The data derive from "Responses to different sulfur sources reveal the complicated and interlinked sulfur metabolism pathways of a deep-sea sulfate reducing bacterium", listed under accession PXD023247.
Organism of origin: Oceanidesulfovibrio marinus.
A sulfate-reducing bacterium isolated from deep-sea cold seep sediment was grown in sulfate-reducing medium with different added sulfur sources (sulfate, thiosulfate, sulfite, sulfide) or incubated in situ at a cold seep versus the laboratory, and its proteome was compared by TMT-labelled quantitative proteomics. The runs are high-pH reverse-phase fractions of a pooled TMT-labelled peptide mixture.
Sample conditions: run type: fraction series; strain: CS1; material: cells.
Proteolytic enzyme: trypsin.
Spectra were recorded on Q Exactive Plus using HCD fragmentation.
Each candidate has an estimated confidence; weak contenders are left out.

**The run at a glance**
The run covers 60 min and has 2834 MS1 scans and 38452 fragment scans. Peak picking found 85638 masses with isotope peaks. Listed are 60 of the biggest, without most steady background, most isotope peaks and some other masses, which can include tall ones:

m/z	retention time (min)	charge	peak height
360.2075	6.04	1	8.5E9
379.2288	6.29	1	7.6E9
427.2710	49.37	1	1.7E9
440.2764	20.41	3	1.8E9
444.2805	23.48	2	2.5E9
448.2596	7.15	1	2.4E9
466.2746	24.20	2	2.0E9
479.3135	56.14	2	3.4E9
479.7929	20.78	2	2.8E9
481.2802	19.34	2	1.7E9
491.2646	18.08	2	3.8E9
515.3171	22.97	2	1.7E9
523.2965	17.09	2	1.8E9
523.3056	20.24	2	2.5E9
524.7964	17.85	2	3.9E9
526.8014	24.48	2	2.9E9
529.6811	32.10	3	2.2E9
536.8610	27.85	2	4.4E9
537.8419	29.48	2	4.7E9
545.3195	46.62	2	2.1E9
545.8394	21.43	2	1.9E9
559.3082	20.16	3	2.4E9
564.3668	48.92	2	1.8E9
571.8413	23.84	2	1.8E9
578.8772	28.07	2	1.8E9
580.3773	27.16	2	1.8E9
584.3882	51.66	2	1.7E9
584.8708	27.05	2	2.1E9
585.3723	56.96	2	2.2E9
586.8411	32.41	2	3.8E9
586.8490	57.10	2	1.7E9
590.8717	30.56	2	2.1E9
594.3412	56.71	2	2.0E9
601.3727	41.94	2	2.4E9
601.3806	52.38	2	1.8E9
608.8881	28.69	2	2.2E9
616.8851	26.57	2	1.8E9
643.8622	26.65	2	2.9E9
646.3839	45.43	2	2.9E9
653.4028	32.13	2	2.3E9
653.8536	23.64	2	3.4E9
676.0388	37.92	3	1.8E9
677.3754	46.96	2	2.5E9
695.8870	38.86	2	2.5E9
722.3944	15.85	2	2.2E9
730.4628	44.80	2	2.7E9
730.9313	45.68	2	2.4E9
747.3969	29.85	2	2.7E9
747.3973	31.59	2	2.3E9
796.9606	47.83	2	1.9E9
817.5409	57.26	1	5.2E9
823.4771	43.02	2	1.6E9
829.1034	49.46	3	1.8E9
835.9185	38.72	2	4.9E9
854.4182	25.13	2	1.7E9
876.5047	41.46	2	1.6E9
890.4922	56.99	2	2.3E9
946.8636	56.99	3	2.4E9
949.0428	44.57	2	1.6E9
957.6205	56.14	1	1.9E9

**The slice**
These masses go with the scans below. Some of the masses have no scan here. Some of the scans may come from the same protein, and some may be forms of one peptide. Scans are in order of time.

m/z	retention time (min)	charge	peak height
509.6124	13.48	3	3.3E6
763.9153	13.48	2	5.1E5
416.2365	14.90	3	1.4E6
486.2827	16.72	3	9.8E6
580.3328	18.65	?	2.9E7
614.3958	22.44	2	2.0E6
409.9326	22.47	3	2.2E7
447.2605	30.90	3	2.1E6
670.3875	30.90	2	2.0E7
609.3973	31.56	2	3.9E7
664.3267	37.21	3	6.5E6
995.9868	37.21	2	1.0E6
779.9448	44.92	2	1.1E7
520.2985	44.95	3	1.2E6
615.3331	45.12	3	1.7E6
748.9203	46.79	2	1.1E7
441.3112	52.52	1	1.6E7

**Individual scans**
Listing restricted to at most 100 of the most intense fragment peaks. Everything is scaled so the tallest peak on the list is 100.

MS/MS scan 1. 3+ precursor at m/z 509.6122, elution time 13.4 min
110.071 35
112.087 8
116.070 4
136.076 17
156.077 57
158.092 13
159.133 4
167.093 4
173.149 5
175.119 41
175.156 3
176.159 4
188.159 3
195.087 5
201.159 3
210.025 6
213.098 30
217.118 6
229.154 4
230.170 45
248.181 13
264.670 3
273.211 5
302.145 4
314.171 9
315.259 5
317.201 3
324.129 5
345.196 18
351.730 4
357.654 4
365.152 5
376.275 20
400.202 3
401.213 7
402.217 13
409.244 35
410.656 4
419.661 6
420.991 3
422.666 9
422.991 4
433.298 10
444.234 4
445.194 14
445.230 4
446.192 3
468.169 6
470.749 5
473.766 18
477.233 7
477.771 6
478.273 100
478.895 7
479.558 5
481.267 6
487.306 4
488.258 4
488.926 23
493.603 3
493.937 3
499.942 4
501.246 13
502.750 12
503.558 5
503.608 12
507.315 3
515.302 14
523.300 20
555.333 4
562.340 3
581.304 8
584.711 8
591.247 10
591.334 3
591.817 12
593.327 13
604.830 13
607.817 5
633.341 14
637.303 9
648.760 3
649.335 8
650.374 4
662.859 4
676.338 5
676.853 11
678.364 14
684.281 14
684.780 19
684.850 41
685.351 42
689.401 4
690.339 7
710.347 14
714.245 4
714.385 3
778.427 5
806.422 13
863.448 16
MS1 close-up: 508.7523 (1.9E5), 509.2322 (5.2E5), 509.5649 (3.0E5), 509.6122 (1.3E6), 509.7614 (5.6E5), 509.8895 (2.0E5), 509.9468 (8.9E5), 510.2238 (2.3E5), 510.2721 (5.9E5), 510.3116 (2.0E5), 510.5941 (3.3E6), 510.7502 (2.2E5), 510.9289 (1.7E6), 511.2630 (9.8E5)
Leading candidate: [TMT6plex]-DK[TMT6plex]DEVYGSR
Match probability: 99%
From: Protein RecA (recA, A0ABX6NL52)
Assignments: 112.087 Imm-R-NH3, 136.076 Imm-Y, 158.092 y1-NH3+, 175.119 y1+, 230.170 intact tag, 302.145 y3-NH3+, 317.201 a1+, 345.196 b1+, 351.730 b2++, 409.244 b3++, 473.766 b4++, 503.608 precursor-H2O+++, 523.300 b5++, 581.304 y5+, 591.817 y8++, 604.830 b6++, 633.341 b7++, 676.853 b8++, 710.347 y6+

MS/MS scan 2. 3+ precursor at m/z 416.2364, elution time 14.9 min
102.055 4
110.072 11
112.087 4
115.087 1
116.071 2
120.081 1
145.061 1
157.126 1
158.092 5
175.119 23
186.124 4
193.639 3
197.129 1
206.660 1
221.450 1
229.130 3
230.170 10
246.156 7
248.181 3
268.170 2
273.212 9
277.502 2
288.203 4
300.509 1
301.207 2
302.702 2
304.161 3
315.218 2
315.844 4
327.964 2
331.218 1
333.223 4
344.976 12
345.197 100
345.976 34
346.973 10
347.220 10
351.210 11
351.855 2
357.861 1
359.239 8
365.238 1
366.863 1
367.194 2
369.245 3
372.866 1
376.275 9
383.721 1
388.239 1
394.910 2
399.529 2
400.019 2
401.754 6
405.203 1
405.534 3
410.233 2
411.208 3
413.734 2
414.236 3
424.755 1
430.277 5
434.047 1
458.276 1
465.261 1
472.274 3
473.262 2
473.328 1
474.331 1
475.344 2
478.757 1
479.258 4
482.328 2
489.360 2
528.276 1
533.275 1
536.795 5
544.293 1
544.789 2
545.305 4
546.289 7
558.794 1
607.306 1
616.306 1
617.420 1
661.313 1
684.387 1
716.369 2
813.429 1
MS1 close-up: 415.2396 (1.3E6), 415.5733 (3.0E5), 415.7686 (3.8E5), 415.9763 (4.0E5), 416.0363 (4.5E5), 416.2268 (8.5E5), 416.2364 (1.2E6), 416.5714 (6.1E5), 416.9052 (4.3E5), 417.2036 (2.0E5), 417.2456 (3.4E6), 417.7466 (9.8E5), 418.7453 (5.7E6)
Leading candidate: [TMT6plex]-RLSDEIER
Match probability: 75%
Other possibilities: something unlisted (25%)
From: ABC transporter ATP-binding protein (DQK91_09845, A0A6P1ZGQ5), if the peptide is right
Assignments: 102.055 Imm-E, 112.087 Imm-R-NH3, 158.092 y1-NH3+, 175.119 y1+, 193.639 b1++, 230.170 intact tag, 304.161 y2+, 351.210 b4++, 410.233 precursor-H2O+++, 472.274 b6++, 482.328 b2-NH3+, 528.276 y4-H2O+, 536.795 b7++, 546.289 y4+, 661.313 y5+, 684.387 b4-NH3+, 813.429 b5-NH3+

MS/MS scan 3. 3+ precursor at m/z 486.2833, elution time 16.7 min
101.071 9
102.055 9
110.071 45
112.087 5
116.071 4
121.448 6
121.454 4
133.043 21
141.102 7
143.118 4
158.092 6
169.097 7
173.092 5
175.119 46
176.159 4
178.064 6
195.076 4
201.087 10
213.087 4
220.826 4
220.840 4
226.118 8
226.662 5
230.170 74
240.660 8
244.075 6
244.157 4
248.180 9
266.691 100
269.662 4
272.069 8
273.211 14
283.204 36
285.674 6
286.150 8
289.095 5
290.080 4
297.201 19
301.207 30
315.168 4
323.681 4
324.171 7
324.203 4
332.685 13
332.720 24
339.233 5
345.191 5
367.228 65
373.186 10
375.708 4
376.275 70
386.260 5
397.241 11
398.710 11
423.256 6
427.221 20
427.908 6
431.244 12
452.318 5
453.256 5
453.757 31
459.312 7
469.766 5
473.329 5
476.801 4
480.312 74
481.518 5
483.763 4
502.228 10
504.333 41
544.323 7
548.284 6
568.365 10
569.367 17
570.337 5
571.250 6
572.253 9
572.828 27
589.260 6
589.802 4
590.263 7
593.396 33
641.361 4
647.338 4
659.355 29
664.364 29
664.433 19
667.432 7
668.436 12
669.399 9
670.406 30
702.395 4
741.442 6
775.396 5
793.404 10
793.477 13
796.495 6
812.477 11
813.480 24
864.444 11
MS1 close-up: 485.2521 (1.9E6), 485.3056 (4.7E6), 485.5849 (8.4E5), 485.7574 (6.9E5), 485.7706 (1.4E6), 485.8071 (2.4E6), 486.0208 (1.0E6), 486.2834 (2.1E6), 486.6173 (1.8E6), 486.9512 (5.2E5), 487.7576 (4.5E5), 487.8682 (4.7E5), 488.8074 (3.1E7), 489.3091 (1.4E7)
Leading candidate: [TMT6plex]-HIIAEC[Carbamidomethyl]QK[TMT6plex]
Match probability: 99%
From: Protein RecA (recA, A0ABX6NL52)
Assignments: 101.071 Imm-Q, 102.055 Imm-E, 110.071 Imm-H, 133.043 Imm-C(cam), 230.170 intact tag, 240.660 b2++, 244.157 y2-NH3++, 297.201 b3++, 324.171 y3-NH3++, 332.685 y3++, 332.720 b4++, 339.233 a1+, 367.228 b1+, 376.275 y1+, 397.241 b5++, 452.318 a2+, 480.312 b2+, 504.333 y2+, 593.396 b3+, 647.338 y3-NH3+, 664.364 y3+, 664.433 b4+, 775.396 y4-H2O+, 793.404 y4+, 793.477 b5+, 864.444 y5+

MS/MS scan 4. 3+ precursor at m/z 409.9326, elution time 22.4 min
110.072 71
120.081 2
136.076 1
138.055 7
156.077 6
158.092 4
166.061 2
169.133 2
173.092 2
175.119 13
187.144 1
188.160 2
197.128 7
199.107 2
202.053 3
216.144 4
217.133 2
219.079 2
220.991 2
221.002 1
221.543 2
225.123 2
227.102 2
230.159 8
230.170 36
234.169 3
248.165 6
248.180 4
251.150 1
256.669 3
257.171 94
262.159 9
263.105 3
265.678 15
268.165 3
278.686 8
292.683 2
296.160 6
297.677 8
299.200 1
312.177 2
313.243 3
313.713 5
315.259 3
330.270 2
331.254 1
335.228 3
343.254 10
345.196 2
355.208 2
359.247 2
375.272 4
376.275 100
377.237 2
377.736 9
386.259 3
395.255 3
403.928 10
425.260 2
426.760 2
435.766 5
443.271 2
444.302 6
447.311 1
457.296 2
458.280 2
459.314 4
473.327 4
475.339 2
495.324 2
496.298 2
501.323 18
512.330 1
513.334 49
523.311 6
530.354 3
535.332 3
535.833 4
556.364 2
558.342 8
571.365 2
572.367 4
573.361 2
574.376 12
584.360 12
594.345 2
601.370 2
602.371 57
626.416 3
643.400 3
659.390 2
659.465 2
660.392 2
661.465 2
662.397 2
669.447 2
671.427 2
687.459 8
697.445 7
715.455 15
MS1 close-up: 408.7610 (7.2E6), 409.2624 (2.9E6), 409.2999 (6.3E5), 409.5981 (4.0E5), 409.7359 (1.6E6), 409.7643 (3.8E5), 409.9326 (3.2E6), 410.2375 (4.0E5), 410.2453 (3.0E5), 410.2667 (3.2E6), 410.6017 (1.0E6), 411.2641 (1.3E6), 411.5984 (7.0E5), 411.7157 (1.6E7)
Leading candidate: [TMT6plex]-LTGTIHK[TMT6plex]
Match probability: 99%
From: Protein RecA (recA, A0ABX6NL52)
Assignments: 110.072 Imm-H, 230.170 intact tag, 251.150 int IH, 257.171 y2++, 313.713 y3++, 315.259 a1+, 343.254 b1+, 359.247 y1-NH3+, 376.275 y1+, 403.928 precursor-H2O+++, 426.760 b6++, 443.271 y6++, 444.302 b2+, 473.327 a3+, 495.324 y2-H2O+, 501.323 b3+, 513.334 y2+, 574.376 a4+, 584.360 b4-H2O+, 602.371 b4+, 626.416 y3+, 687.459 a5+, 697.445 b5-H2O+, 715.455 b5+

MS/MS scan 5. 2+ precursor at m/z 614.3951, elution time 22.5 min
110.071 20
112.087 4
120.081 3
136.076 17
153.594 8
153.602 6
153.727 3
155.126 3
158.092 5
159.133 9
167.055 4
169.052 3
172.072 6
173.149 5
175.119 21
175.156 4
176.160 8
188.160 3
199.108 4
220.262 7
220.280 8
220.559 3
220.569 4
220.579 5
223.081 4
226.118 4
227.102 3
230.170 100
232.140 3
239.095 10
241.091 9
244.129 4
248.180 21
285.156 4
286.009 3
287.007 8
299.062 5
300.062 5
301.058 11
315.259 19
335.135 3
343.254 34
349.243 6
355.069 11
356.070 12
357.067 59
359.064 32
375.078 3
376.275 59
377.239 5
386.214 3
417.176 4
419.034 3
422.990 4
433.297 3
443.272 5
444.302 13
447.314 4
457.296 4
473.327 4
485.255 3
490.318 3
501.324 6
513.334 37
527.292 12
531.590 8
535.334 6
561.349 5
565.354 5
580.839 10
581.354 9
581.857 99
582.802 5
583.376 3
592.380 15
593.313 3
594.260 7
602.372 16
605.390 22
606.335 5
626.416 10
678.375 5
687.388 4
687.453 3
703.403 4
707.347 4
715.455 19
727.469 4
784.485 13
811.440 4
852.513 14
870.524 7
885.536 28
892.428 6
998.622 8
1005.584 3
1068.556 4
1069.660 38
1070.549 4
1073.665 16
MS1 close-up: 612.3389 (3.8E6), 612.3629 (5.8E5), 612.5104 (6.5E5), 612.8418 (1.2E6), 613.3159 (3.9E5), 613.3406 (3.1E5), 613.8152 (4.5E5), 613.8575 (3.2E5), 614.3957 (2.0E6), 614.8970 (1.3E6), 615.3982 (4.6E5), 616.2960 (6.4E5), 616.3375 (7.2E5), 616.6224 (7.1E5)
Same neutral mass as scan 4, at another charge and at about the same time. The peaks in common include scan 4's b2+, b3+, b4+, b5+, y1+, y2+, y3+ and y6++.
Leading candidate: [TMT6plex]-LTGTIHK[TMT6plex]
Match probability: 99%
From: Protein RecA (recA, A0ABX6NL52)
Assignments: 110.071 Imm-H, 230.170 intact tag, 315.259 a1+, 343.254 b1+, 376.275 y1+, 443.272 y6++, 444.302 b2+, 473.327 a3+, 501.324 b3+, 513.334 y2+, 602.372 b4+, 605.390 precursor-H2O++, 626.416 y3+, 715.455 b5+, 727.469 y4+, 784.485 y5+, 852.513 b6+, 885.536 y6+

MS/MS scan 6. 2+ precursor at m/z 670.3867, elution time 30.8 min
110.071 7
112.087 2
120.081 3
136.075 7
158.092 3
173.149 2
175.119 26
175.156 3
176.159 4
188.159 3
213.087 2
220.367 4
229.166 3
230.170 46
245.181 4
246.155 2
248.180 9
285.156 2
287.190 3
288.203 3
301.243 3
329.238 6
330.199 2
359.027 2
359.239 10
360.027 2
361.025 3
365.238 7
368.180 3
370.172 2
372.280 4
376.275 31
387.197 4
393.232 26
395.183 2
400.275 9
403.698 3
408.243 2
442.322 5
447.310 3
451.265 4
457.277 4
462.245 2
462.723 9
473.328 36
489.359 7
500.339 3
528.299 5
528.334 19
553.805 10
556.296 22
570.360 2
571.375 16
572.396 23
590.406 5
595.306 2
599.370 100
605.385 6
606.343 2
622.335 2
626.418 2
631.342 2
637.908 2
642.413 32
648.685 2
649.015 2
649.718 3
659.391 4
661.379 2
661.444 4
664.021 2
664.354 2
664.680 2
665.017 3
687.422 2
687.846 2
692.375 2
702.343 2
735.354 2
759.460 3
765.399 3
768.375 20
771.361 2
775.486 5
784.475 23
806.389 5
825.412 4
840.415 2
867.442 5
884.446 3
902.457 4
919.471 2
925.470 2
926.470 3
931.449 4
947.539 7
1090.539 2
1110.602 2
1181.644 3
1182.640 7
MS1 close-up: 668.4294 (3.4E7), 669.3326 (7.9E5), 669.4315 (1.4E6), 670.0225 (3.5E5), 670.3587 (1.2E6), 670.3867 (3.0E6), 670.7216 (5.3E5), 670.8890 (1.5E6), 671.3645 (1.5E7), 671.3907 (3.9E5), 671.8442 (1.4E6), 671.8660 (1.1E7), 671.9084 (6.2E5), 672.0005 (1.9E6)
Leading candidate: [TMT6plex]-YYPDVPK[TMT6plex]
Match probability: 99%
From: D-alanyl-D-alanine dipeptidase (E8L03_08555, A0ABX6NG12)
Assignments: 136.075 Imm-Y, 230.170 intact tag, 365.238 a1+, 376.275 y1+, 393.232 b1+, 473.328 y2+, 528.299 a2+, 556.296 b2+, 572.396 y3+, 661.379 precursor-H2O++, 687.422 y4+, 768.375 b4+, 784.475 y5+, 867.442 b5+, 947.539 y6+

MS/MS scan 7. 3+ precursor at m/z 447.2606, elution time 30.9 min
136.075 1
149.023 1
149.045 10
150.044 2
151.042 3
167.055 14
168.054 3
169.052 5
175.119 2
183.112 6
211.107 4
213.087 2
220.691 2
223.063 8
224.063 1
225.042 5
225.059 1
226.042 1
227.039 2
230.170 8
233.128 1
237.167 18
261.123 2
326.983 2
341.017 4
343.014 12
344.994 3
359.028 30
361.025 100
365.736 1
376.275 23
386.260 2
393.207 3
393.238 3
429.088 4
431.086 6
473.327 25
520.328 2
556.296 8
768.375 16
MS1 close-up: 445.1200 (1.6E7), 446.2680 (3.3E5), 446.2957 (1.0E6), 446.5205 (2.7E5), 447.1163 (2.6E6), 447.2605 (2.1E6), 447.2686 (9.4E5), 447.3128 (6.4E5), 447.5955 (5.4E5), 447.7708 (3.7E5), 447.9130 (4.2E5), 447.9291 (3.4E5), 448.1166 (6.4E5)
Same neutral mass as scan 6, in a different charge state and at about the same time. Recurring here: scan 6's b2+, b4+, y1+ and y2+.
Leading candidate: [TMT6plex]-YYPDVPK[TMT6plex]
Match probability: 98%
From: D-alanyl-D-alanine dipeptidase (E8L03_08555, A0ABX6NG12)
Assignments: 136.075 Imm-Y, 230.170 intact tag, 237.167 y2++, 376.275 y1+, 473.327 y2+, 556.296 b2+, 768.375 b4+

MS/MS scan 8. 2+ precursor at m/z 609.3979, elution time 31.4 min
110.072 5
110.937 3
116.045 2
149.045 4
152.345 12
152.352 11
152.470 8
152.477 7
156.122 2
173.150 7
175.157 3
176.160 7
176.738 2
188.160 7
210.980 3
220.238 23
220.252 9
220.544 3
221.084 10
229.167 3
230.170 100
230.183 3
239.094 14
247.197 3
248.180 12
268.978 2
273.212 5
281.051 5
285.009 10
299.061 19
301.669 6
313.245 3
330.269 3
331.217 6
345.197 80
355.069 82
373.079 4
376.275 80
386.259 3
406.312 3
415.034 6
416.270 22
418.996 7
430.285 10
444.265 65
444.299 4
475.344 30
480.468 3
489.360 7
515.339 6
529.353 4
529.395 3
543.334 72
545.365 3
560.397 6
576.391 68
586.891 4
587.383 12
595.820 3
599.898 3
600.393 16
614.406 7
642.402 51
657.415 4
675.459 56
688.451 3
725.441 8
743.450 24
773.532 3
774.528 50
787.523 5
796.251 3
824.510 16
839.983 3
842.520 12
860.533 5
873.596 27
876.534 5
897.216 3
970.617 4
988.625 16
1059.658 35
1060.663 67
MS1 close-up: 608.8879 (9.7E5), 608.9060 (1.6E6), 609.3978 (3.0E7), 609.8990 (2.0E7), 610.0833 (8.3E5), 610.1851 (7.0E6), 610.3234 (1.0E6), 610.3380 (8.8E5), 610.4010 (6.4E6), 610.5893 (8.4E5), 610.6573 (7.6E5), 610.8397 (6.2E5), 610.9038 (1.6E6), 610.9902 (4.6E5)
Leading candidate: [TMT6plex]-DVVVTVK[TMT6plex]
Match probability: 99%
From: Uncharacterized protein (E8L03_09210, A0ABX6NHK8)
Assignments: 230.170 intact tag, 345.197 b1+, 376.275 y1+, 416.270 a2+, 444.265 b2+, 475.344 y2+, 515.339 a3+, 543.334 b3+, 576.391 y3+, 600.393 precursor-H2O++, 614.406 a4+, 642.402 b4+, 675.459 y4+, 725.441 b5-H2O+, 743.450 b5+, 774.528 y5+, 824.510 b6-H2O+, 842.520 b6+, 873.596 y6+

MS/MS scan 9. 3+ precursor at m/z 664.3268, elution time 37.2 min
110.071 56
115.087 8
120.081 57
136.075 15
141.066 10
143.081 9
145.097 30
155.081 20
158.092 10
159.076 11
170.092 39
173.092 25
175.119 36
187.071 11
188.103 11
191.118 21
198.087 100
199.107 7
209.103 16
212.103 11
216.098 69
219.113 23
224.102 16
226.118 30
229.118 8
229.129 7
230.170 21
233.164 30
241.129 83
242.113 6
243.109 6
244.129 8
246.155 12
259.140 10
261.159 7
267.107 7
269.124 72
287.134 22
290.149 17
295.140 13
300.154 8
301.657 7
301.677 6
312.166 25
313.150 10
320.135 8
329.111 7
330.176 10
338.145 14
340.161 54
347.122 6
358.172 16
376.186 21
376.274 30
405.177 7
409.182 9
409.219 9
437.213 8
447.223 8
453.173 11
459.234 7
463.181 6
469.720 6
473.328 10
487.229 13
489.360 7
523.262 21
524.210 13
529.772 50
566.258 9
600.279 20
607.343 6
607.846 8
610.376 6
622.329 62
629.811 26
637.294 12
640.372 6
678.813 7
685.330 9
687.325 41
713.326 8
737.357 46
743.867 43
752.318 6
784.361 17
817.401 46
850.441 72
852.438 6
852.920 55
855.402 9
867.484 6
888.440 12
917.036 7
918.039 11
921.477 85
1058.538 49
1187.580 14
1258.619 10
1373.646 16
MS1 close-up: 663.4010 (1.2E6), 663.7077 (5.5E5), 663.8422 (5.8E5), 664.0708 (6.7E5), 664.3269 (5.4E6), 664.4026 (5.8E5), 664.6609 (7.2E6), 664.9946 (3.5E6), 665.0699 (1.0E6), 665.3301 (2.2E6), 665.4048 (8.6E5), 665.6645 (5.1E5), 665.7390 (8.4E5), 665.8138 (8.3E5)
Leading candidate: GGTAAFIDAEHALDVNYAR
Match probability: 99%
From: Protein RecA (recA, A0ABX6NL52)
Assignments: 110.071 Imm-H, 115.087 int AA-CO, 120.081 Imm-F, 136.075 Imm-Y, 141.066 int GT-H2O, 143.081 int AA, 145.097 int TA-CO, 155.081 int TA-H2O, 158.092 y1-NH3+, 159.076 int GT, 173.092 int TA, 175.119 y1+, 187.071 int DA, 188.103 a3+, 191.118 int AF-CO, 198.087 b3-H2O+, 209.103 int HA, 216.098 b3+, 219.113 int AF, 226.118 int TAA-H2O, 229.118 int ID, 229.129 y2-NH3+, 233.164 int FI-CO, 244.129 int TAA, 246.155 y2+, 259.140 a4+, 261.159 int FI, 267.107 int EH, 269.124 b4-H2O+, 287.134 b4+, 290.149 int AAF, 300.154 int IDA, 320.135 int AEH-H2O, 330.176 a5+, 338.145 int AEH, 340.161 b5-H2O+, 358.172 b5+, 376.186 int FID, 409.182 int AEHA, 409.219 y3+, 437.213 int HALD, 447.223 int AFID, 453.173 int DAEH, 487.229 b6-H2O+, 523.262 y4+, 529.772 y9++, 622.329 y5+, 629.811 y11++, 678.813 y12-NH3++, 687.325 y12++, 737.357 y6+, 743.867 y13++, 817.401 y14++, 850.441 y7+, 852.920 y15++, 888.440 y16++, 921.477 y8+, 1058.538 y9+, 1187.580 y10+, 1258.619 y11+, 1373.646 y12+

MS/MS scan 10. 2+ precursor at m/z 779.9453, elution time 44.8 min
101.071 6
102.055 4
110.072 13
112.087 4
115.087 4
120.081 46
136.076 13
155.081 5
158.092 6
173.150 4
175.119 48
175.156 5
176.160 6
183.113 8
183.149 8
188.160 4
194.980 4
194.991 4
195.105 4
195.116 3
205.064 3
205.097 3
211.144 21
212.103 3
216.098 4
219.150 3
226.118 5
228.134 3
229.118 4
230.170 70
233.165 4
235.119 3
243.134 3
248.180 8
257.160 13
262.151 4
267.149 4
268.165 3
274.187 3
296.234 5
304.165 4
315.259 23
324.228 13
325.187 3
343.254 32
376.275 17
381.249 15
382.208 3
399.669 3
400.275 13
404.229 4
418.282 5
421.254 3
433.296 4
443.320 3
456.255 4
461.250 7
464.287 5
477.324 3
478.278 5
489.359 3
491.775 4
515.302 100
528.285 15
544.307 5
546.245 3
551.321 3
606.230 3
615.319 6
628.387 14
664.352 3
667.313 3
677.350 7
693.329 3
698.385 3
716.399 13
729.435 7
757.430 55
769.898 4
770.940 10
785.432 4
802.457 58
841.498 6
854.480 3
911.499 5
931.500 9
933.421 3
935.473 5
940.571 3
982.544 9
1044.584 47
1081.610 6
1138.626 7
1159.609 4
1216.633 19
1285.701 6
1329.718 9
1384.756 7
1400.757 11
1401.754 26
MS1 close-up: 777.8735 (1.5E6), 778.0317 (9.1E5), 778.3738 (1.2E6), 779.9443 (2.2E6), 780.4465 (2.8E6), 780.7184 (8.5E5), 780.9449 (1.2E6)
Leading candidate: [TMT6plex]-LGDIEPGAVGFVR
Match probability: 99%
From: Uncharacterized protein (E8L03_09210, A0ABX6NHK8)
Assignments: 102.055 Imm-E, 112.087 Imm-R-NH3, 120.081 Imm-F, 155.081 int PG, 158.092 y1-NH3+, 175.119 y1+, 205.097 int GF, 226.118 int PGA, 228.134 int GAV, 229.118 int DI, 230.170 intact tag, 243.134 int IE, 257.160 y2-NH3+, 274.187 y2+, 304.165 int VGF, 315.259 a1+, 325.187 int PGAV, 343.254 b1+, 382.208 int PGAVG, 400.275 b2+, 404.229 y3-NH3+, 421.254 y3+, 461.250 y4-NH3+, 478.278 y4+, 515.302 b3+, 628.387 b4+, 729.435 a5+, 757.430 b5+, 770.940 precursor-H2O++, 785.432 y8-NH3+, 802.457 y8+, 854.480 b6+, 911.499 b7+, 931.500 y9+, 982.544 b8+, 1044.584 y10+, 1081.610 b9+, 1138.626 b10+, 1159.609 y11+, 1216.633 y12+, 1285.701 b11+, 1384.756 b12+

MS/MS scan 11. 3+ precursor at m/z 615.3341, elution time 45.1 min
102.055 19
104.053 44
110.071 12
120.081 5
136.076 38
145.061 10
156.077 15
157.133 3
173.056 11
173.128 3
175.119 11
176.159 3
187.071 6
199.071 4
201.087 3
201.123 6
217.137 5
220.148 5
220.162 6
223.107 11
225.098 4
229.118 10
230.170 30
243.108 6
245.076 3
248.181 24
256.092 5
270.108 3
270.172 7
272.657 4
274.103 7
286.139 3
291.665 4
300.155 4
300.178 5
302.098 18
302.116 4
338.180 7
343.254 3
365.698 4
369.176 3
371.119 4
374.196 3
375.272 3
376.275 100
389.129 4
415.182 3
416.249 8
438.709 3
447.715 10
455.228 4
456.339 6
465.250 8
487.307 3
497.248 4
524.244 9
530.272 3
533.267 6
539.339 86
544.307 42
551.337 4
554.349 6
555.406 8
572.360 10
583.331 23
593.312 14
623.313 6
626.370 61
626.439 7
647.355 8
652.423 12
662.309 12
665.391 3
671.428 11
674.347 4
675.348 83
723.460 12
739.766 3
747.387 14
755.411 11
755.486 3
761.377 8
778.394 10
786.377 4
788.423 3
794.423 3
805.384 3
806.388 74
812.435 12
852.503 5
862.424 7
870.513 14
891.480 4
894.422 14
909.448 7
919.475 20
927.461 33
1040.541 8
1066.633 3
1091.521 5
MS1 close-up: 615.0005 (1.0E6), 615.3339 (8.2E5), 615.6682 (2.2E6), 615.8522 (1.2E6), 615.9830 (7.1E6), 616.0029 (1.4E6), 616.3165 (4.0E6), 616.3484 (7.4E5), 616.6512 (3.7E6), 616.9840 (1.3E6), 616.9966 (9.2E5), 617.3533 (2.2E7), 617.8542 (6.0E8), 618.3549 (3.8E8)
Leading candidate: [TMT6plex]-LAASVLDGTYVGEYR selected as M+1
Match probability: 60%
Other possibilities: something unlisted (40%)
From: Efflux RND transporter permease subunit (E8L03_17465, A0ABX6NK63), if the peptide is right
Assignments: 102.055 Imm-E, 136.076 Imm-Y, 175.119 y1+, 230.170 intact tag, 338.180 y2+, 343.254 b1+, 524.244 y4+, 554.349 b4-H2O+, 572.360 b4+, 623.313 y5+, 671.428 b5+, 786.377 y6+

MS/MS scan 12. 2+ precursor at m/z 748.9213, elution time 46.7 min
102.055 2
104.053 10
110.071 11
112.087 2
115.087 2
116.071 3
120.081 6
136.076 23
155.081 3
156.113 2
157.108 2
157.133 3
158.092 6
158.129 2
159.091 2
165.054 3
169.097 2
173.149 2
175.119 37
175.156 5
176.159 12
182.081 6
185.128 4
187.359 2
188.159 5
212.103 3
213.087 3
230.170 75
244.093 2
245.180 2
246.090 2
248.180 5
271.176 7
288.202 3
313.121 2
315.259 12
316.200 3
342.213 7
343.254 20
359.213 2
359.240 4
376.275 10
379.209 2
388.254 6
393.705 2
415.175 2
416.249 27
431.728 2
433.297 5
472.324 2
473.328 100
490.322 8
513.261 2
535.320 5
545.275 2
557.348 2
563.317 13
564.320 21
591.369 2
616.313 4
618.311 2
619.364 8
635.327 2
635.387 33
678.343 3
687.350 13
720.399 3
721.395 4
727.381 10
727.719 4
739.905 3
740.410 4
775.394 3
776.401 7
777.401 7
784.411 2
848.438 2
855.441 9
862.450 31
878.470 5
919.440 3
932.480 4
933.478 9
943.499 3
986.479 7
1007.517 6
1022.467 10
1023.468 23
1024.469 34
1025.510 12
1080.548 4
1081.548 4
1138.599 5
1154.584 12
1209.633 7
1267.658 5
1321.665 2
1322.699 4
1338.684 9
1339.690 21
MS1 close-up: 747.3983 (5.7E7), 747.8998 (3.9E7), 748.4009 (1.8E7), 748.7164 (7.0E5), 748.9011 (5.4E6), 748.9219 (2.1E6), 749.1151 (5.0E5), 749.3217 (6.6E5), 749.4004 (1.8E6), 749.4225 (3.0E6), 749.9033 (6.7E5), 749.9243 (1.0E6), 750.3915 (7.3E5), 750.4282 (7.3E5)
Leading candidate: [TMT6plex]-LFEQDYIALR
Match probability: 99%
From: D-alanyl-D-alanine dipeptidase (E8L03_08555, A0ABX6NG12)
Assignments: 102.055 Imm-E, 112.087 Imm-R-NH3, 120.081 Imm-F, 136.076 Imm-Y, 157.108 y1-H2O+, 158.092 y1-NH3+, 175.119 y1+, 230.170 intact tag, 271.176 y2-NH3+, 288.202 y2+, 315.259 a1+, 342.213 y3-NH3+, 343.254 b1+, 359.240 y3+, 472.324 y4+, 490.322 b2+, 591.369 a3+, 619.364 b3+, 635.387 y5+, 740.410 precursor-NH3++, 862.450 b5+, 878.470 y7+, 1007.517 y8+, 1025.510 b6+, 1138.599 b7+, 1154.584 y9+, 1209.633 b8+

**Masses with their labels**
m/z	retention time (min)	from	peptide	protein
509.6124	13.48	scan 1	[TMT6plex]-DK[TMT6plex]DEVYGSR	recA
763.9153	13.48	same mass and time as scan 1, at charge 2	[TMT6plex]-DK[TMT6plex]DEVYGSR	recA
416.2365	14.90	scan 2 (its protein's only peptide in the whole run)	[TMT6plex]-RLSDEIER (uncertain)	ABC transporter ATP-binding protein (A0A6P1ZGQ5), if the peptide is right (rests on one peptide)
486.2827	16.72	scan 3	[TMT6plex]-HIIAEC[Carbamidomethyl]QK[TMT6plex]	recA
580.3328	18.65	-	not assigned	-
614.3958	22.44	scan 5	[TMT6plex]-LTGTIHK[TMT6plex]	recA
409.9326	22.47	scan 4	[TMT6plex]-LTGTIHK[TMT6plex]	recA
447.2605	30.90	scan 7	[TMT6plex]-YYPDVPK[TMT6plex]	D-alanyl-D-alanine dipeptidase (A0ABX6NG12)
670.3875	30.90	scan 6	[TMT6plex]-YYPDVPK[TMT6plex]	D-alanyl-D-alanine dipeptidase (A0ABX6NG12)
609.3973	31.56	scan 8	[TMT6plex]-DVVVTVK[TMT6plex]	Uncharacterized protein (A0ABX6NHK8)
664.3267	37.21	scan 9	GGTAAFIDAEHALDVNYAR	recA
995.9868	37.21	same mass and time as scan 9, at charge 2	GGTAAFIDAEHALDVNYAR	recA
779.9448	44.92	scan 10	[TMT6plex]-LGDIEPGAVGFVR	Uncharacterized protein (A0ABX6NHK8)
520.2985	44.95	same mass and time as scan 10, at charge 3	[TMT6plex]-LGDIEPGAVGFVR	Uncharacterized protein (A0ABX6NHK8)
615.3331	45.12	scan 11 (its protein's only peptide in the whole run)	[TMT6plex]-LAASVLDGTYVGEYR selected as M+1 (uncertain)	Efflux RND transporter permease subunit (A0ABX6NK63), if the peptide is right (rests on one peptide)
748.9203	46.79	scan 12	[TMT6plex]-LFEQDYIALR	D-alanyl-D-alanine dipeptidase (A0ABX6NG12)
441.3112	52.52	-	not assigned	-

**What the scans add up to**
- Scans 1, 3, 4, 5 and 9: 4 peptides of Protein RecA (recA, A0ABX6NL52). These scans cover residues 84-91, 93-111, 184-190 and 240-248 of its 355 residues.
- Scans 6, 7 and 12: 2 peptides of D-alanyl-D-alanine dipeptidase (E8L03_08555, A0ABX6NG12). These scans cover residues 126-132 and 135-144 of its 233 residues.
- Scans 8 and 10: 2 peptides of Uncharacterized protein (E8L03_09210, A0ABX6NHK8). These scans cover residues 59-65 and 82-94 of its 255 residues.